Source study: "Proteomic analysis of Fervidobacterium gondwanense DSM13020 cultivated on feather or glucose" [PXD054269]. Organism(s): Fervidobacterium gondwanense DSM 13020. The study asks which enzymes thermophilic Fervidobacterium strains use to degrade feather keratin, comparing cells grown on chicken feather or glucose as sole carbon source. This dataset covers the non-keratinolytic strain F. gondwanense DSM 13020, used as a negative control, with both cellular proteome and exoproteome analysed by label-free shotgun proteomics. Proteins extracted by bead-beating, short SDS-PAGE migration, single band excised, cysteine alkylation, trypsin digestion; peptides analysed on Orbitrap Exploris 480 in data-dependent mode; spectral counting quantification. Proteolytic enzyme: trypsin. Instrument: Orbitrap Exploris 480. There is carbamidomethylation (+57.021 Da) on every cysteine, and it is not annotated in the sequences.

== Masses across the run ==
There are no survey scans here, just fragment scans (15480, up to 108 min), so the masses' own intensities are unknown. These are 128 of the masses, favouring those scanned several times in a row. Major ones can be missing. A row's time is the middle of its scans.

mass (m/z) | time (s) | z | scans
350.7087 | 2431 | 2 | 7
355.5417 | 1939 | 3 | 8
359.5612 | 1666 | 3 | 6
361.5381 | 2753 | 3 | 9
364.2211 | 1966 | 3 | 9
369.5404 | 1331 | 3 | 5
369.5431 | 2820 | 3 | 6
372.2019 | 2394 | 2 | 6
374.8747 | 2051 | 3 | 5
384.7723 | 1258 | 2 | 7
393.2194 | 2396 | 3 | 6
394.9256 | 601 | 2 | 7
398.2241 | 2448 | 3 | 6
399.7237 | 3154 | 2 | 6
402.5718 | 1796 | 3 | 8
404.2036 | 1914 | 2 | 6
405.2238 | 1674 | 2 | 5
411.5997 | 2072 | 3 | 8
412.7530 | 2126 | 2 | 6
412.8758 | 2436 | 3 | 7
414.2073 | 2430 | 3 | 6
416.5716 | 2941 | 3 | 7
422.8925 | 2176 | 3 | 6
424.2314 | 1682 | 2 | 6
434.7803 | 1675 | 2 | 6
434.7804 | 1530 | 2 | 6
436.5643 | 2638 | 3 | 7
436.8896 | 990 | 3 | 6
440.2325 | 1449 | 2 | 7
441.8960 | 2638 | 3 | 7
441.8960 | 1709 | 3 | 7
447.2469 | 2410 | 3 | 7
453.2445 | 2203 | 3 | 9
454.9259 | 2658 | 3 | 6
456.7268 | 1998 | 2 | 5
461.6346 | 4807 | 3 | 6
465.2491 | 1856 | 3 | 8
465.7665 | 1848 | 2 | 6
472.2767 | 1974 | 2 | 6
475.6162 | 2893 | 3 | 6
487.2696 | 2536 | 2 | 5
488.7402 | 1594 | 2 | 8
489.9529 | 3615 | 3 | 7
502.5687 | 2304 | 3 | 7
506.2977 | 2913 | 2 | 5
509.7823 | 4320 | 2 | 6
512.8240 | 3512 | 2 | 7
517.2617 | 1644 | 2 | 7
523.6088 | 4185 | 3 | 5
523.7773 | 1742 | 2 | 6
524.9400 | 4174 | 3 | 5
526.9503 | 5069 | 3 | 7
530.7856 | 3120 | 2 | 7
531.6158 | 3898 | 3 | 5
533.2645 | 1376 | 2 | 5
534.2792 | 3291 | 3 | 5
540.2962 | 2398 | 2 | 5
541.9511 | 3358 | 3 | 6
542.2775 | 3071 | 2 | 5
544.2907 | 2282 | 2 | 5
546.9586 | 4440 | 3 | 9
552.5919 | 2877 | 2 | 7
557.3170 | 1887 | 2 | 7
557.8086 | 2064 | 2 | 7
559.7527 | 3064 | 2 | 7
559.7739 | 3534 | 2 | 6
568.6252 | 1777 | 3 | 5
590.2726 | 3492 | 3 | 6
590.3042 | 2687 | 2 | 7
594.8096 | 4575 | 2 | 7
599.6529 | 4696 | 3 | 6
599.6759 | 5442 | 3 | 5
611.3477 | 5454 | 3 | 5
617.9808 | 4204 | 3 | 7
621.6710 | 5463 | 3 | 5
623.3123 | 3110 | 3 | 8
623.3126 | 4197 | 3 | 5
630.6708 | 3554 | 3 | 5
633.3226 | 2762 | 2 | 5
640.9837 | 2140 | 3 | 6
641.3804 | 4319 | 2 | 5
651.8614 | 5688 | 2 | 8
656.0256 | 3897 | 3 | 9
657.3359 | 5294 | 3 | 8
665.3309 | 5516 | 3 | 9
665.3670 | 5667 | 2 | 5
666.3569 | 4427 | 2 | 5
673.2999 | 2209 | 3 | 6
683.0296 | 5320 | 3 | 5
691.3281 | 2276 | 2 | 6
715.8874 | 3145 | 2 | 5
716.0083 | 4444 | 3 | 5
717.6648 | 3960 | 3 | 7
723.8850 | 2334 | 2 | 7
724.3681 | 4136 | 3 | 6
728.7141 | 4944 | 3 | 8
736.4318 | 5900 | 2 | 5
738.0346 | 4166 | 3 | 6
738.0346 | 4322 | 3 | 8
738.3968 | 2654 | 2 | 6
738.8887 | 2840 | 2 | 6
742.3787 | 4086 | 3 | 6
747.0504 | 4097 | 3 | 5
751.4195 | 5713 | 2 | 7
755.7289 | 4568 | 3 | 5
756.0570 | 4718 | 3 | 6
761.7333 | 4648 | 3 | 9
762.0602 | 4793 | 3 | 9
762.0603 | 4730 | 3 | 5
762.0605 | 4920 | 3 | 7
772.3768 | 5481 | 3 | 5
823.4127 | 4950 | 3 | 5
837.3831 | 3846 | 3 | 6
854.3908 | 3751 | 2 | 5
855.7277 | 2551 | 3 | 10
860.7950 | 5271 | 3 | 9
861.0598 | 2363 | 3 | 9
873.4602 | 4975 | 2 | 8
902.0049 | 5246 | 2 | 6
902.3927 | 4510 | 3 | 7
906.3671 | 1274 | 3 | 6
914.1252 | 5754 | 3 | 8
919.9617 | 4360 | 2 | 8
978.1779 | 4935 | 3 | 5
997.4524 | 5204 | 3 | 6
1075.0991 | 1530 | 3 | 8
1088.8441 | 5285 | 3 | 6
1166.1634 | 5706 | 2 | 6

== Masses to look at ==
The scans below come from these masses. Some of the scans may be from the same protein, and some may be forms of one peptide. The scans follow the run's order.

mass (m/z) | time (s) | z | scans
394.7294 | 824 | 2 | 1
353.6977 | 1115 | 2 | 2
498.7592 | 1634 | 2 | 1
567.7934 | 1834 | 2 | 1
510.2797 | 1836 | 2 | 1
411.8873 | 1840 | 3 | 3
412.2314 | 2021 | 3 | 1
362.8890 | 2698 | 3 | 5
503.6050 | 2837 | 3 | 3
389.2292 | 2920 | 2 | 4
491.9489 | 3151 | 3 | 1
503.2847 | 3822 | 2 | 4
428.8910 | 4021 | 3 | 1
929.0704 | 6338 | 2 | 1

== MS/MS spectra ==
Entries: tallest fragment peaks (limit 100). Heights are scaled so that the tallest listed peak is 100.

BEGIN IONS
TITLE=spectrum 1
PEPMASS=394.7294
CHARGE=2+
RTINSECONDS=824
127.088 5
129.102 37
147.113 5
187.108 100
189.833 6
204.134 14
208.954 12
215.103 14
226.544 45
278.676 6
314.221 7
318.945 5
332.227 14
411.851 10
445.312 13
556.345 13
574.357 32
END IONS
Putative peptide: DVELKGK, 99%
From: Phosphoglycerate kinase (pgk, A0A1M7T5Y9)
Explained peaks: 129.102 = y1-H2O | 147.113 = y1 | 187.108 = a2 | 204.134 = y2 | 215.103 = b2 | 278.676 = y5-H2O(2+) | 332.227 = y3 | 445.312 = y4 | 556.345 = y5-H2O | 574.357 = y5

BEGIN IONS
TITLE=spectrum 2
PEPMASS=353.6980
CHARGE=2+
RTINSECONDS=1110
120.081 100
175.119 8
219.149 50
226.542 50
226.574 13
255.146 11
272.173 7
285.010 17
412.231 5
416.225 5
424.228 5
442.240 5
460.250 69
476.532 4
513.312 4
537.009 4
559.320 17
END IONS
Putative peptide: unassigned

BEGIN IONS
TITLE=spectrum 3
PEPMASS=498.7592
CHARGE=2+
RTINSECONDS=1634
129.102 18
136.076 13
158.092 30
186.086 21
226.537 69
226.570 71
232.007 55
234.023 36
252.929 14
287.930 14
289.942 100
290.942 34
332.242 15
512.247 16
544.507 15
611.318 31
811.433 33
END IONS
Putative peptide: NASIVSSYR, 90%
From: PQQ-like domain-containing protein (SAMN02745226_00629, A0A1M7S847)
Explained peaks: 136.076 = immonium Y | 158.092 = a2 | 186.086 = b2 | 512.247 = y4 | 611.318 = y5 | 811.433 = y7

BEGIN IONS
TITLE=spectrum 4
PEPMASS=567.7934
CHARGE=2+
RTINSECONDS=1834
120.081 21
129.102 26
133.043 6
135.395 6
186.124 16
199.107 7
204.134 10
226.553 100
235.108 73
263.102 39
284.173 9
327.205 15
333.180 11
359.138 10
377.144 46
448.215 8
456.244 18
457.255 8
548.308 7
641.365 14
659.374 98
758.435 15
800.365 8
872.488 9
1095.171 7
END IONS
Putative peptide: DFNVPTKEGK, 99%
From: Phosphoglycerate kinase (pgk, A0A1M7T5Y9)
Explained peaks: 120.081 = immonium F | 129.102 = y1-H2O | 186.124 = y2-H2O | 199.107 = int(PT) | 204.134 = y2 | 235.108 = a2 | 263.102 = b2 | 327.205 = int(PTK) | 333.180 = y3 | 359.138 = b3-H2O | 377.144 = b3 | 456.244 = int(PTKE) | 641.365 = y6-H2O | 659.374 = y6 | 758.435 = y7 | 872.488 = y8

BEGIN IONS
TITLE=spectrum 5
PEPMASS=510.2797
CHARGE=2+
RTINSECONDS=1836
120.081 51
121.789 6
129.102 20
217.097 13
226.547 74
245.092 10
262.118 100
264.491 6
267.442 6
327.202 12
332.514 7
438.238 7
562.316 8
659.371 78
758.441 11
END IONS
Compared with scan 4, the neutral mass is about 115.03 Da lighter. The peaks in common include that scan's y6 and y7. Shifted by that mass: scan 4's b3 to 262.118 (b2 here).
Putative peptide: FNVPTKEGK, 90%
From: Phosphoglycerate kinase (pgk, A0A1M7T5Y9)
Explained peaks: 120.081 = immonium F | 129.102 = y1-H2O | 245.092 = b2-NH3 | 262.118 = b2 | 327.202 = int(PTK) | 562.316 = y5 | 659.371 = y6 | 758.441 = y7

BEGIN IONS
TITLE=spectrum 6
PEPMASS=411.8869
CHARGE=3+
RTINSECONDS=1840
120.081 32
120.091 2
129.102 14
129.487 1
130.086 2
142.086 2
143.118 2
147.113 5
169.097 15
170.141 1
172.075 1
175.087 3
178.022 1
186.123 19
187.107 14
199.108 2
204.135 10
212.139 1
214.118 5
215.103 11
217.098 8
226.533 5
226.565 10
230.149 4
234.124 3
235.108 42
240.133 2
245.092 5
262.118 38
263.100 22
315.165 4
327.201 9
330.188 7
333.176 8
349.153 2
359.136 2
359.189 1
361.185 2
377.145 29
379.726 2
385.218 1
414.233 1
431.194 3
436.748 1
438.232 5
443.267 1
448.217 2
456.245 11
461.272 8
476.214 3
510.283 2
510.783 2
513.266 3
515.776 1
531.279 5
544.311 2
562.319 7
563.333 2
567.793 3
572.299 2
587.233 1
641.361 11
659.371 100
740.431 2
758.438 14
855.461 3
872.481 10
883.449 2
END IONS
Relative to scan 4, the neutral mass is about 99.07 Da heavier. The peaks in common include that scan's y2, y3, y6, y7 and y8. Shifted by that mass: that scan's b3 to 476.214 (b4 here).
Putative peptide: VDFNVPTKEGK, 99%
From: Phosphoglycerate kinase (pgk, A0A1M7T5Y9)
Explained peaks: 120.081 = immonium F | 129.102 = y1-H2O | 130.086 = y1-NH3 | 147.113 = y1 | 186.123 = y2-H2O | 187.107 = a2 | 199.108 = int(PT) | 204.135 = y2 | 212.139 = int(TK-H2O) | 214.118 = int(NV) | 215.103 = b2 | 230.149 = int(TK) | 234.124 = int(FN-CO) | 235.108 = int(DF-CO) | 262.118 = int(FN) | 263.100 = int(DF) | 315.165 = y3-H2O | 327.201 = int(PTK) | 330.188 = y6(2+) | 333.176 = y3 | 359.189 = int(TKE) | 361.185 = int(FNV) | 377.145 = int(DFN) | 379.726 = y7(2+) | 436.748 = y8(2+) | 443.267 = y4-H2O | 448.217 = a4 | 456.245 = int(PTKE) | 461.272 = y4 | 476.214 = b4 | 510.283 = y9(2+) | 510.783 = y9(2+) M+1 | 513.266 = int(PTKEG) | 544.311 = y5-H2O | 562.319 = y5 | 567.793 = y10(2+) | 641.361 = y6-H2O | 659.371 = y6 | 740.431 = y7-H2O | 758.438 = y7 | 855.461 = y8-NH3 | 872.481 = y8

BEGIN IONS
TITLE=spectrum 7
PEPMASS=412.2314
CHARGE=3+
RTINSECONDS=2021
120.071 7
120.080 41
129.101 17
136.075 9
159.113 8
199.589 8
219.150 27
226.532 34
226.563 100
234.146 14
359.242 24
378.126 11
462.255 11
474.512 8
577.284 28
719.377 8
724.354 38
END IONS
Putative peptide: unknown

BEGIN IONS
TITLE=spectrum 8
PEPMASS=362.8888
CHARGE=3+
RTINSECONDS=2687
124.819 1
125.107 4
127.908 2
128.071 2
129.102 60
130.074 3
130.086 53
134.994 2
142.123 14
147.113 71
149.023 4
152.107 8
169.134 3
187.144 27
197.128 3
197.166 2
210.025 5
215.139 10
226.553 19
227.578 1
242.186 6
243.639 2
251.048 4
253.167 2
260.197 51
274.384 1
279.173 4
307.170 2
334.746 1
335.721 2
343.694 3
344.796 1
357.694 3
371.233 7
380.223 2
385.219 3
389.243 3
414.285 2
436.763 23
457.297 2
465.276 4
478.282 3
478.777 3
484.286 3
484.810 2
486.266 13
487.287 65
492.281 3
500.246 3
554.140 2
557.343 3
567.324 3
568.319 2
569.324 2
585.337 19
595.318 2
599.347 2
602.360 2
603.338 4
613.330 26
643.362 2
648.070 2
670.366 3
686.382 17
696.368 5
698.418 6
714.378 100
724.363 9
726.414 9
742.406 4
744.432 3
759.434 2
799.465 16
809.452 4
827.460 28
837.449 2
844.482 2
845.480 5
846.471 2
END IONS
Putative peptide: LTIRDVELK, 99%
From: Phosphoglycerate kinase (pgk, A0A1M7T5Y9)
Explained peaks: 129.102 = y1-H2O | 130.086 = y1-NH3 | 147.113 = y1 | 187.144 = a2 | 197.128 = b2-H2O | 215.139 = b2 | 242.186 = y2-H2O | 260.197 = y2 | 371.233 = y3-H2O | 380.223 = y6(2+) | 385.219 = int(IRD) | 389.243 = y3 | 436.763 = y7(2+) | 478.282 = y8-H2O(2+) | 478.777 = y8-NH3(2+) | 484.286 = int(IRDV) | 486.266 = int(TIRD) | 487.287 = y8(2+) | 500.246 = int(RDVE) | 599.347 = b5 | 603.338 = y5 | 698.418 = b6 | 742.406 = y6-NH3 | 759.434 = y6 | 799.465 = a7 | 809.452 = b7-H2O | 827.460 = b7

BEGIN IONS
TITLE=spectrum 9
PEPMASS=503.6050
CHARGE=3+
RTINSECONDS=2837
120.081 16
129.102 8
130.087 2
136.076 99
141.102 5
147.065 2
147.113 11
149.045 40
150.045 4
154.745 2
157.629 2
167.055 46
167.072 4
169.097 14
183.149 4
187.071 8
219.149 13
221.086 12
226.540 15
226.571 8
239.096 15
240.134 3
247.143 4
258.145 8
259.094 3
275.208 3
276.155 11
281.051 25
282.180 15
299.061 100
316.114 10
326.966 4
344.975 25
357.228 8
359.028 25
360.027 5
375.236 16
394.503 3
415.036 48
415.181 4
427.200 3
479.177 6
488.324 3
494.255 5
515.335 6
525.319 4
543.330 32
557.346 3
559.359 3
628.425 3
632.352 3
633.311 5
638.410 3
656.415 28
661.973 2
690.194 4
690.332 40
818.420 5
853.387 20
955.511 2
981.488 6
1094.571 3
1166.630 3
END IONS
Putative peptide: KFVPALYGEEVEK, 99%
From: Phosphoglycerate kinase (pgk, A0A1M7T5Y9)
Explained peaks: 120.081 = immonium F | 129.102 = y1-H2O | 130.087 = y1-NH3 | 136.076 = immonium Y | 147.113 = y1 | 258.145 = y2-H2O | 276.155 = y2 | 282.180 = int(PAL) | 316.114 = int(GEE) | 357.228 = b3-H2O | 375.236 = b3 | 415.181 = int(GEEV) | 427.200 = y7(2+) | 479.177 = int(YGEE) | 515.335 = a5 | 525.319 = b5-H2O | 543.330 = b5 | 633.311 = y5 | 638.410 = b6-H2O | 656.415 = b6 | 690.332 = y6 | 853.387 = y7

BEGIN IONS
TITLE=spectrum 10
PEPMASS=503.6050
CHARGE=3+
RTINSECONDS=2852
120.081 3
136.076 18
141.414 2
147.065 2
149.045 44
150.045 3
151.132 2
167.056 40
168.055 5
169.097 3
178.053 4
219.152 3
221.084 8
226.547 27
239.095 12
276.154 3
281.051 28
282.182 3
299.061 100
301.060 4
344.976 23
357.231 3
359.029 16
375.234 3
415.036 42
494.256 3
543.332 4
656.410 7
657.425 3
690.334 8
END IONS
Same precursor as scan 9 and at about the same time. The peaks in common include scan 9's b3, b5, b6, y2 and y6.
Putative peptide: KFVPALYGEEVEK, 70%; alternatively another sequence or form, 30%
From: Phosphoglycerate kinase (pgk, A0A1M7T5Y9), if the peptide is right
Explained peaks: 120.081 = immonium F | 136.076 = immonium Y | 276.154 = y2 | 357.231 = b3-H2O | 375.234 = b3 | 543.332 = b5 | 656.410 = b6 | 690.334 = y6

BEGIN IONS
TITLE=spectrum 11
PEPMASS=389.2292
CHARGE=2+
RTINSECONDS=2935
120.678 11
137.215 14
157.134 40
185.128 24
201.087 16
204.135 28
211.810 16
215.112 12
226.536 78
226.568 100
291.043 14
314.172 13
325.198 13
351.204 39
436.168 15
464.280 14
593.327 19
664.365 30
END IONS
Putative peptide: LAELFGK, 99%
From: Phosphoglycerate kinase (pgk, A0A1M7T5Y9)
Explained peaks: 157.134 = a2 | 185.128 = b2 | 201.087 = int(AE) | 204.135 = y2 | 314.172 = b3 | 351.204 = y3 | 464.280 = y4 | 593.327 = y5 | 664.365 = y6

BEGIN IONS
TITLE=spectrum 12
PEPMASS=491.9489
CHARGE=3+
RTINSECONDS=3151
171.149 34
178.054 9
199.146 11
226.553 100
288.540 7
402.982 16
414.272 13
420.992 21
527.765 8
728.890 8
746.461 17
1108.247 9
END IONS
Putative peptide: VVLSDDVFGKPAVK, 60%; alternatively another sequence or form, 40%
From: PQQ-like domain-containing protein (SAMN02745226_00629, A0A1M7S847), if the peptide is right
Explained peaks: 171.149 = a2 | 199.146 = b2 | 414.272 = y4 | 746.461 = y7

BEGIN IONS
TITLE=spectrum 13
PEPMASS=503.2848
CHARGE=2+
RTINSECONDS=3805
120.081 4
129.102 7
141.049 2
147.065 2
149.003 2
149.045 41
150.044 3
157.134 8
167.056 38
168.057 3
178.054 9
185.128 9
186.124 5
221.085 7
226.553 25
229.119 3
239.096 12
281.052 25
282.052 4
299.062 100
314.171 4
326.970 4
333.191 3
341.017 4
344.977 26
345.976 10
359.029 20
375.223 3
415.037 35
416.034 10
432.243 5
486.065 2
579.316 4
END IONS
Relative to scan 11, this peptide measures about 228.11 Da heavier. Shared peaks include scan 11's b2 and b3. Moved by the same mass: that scan's y2 to 432.243 (y4 here), y3 to 579.316 (y5 here).
Putative peptide: LAELFGKEV, 85%; alternatively another sequence or form, 15%
From: Phosphoglycerate kinase (pgk, A0A1M7T5Y9)
Explained peaks: 120.081 = immonium F | 157.134 = a2 | 185.128 = b2 | 229.119 = y2-H2O | 314.171 = b3 | 375.223 = y3 | 432.243 = y4 | 579.316 = y5

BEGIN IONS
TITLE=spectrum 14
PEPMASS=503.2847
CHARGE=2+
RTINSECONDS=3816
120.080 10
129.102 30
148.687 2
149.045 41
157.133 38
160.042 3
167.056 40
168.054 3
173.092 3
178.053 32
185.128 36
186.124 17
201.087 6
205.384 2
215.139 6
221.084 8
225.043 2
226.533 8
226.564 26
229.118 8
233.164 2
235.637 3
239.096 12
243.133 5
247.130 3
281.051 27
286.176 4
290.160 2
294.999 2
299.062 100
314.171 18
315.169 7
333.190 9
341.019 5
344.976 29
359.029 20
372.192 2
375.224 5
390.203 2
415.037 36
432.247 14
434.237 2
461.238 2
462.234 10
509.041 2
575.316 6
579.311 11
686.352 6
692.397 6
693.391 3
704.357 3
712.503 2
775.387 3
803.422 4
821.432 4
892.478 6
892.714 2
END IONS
The same precursor as scan 13 and at about the same time. The peaks in common include scan 13's b2, b3, y3, y4 and y5.
Putative peptide: LAELFGKEV, 99%
From: Phosphoglycerate kinase (pgk, A0A1M7T5Y9)
Explained peaks: 120.080 = immonium F | 157.133 = a2 | 185.128 = b2 | 229.118 = y2-H2O | 247.130 = y2 | 286.176 = a3 | 290.160 = y5(2+) | 314.171 = b3 | 333.190 = int(FGK) | 372.192 = int(ELF-H2O) | 375.224 = y3 | 390.203 = int(ELF) | 432.247 = y4 | 461.238 = int(AELF) | 462.234 = int(FGKE) | 579.311 = y5 | 692.397 = y6 | 803.422 = y7-H2O | 892.478 = y8

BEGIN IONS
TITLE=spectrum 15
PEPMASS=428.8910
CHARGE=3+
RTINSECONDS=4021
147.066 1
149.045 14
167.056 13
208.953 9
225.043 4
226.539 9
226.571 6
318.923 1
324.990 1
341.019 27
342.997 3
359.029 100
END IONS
Putative peptide: no peptide assigned

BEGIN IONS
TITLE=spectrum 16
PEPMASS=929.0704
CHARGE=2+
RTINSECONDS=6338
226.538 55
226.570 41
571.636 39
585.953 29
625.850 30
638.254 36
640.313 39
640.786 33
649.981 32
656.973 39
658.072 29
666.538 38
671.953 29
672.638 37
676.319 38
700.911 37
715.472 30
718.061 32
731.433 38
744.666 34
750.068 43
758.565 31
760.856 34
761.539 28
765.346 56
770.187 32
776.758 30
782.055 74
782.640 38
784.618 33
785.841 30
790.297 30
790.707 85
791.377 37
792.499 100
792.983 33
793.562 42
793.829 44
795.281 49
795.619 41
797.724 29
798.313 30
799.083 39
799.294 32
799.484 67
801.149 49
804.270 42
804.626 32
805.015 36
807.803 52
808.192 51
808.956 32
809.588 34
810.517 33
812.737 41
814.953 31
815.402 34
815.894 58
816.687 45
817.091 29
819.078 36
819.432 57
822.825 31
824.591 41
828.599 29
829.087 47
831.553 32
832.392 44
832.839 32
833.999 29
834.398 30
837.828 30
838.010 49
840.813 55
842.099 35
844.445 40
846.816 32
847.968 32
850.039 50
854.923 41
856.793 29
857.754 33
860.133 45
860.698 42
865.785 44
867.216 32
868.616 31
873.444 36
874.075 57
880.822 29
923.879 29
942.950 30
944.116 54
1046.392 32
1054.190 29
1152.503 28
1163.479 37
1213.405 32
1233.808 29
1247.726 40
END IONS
Putative peptide: no peptide assigned

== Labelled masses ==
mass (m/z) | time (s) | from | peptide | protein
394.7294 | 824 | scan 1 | DVELKGK | pgk
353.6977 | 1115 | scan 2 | not assigned | -
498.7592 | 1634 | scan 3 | NASIVSSYR | PQQ-like domain-containing protein (A0A1M7S847)
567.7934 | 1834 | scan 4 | DFNVPTKEGK | pgk
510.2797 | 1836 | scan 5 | FNVPTKEGK | pgk
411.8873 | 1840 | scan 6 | VDFNVPTKEGK | pgk
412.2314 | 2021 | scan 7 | not assigned | -
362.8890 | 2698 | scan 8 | LTIRDVELK | pgk
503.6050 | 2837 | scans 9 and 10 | KFVPALYGEEVEK | pgk
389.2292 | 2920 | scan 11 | LAELFGK | pgk
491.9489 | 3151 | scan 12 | VVLSDDVFGKPAVK (uncertain) | PQQ-like domain-containing protein (A0A1M7S847), if the peptide is right
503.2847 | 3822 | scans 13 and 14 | LAELFGKEV | pgk
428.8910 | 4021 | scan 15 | not assigned | -
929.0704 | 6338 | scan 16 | not assigned | -

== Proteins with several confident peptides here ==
- Scans 1, 4, 5, 6, 8, 9, 11, 13 and 14: 8 peptides of Phosphoglycerate kinase (pgk, A0A1M7T5Y9). These scans cover residues 4-14, 20-30 and 80-101 of its 399 residues. Scan 10 may belong here too.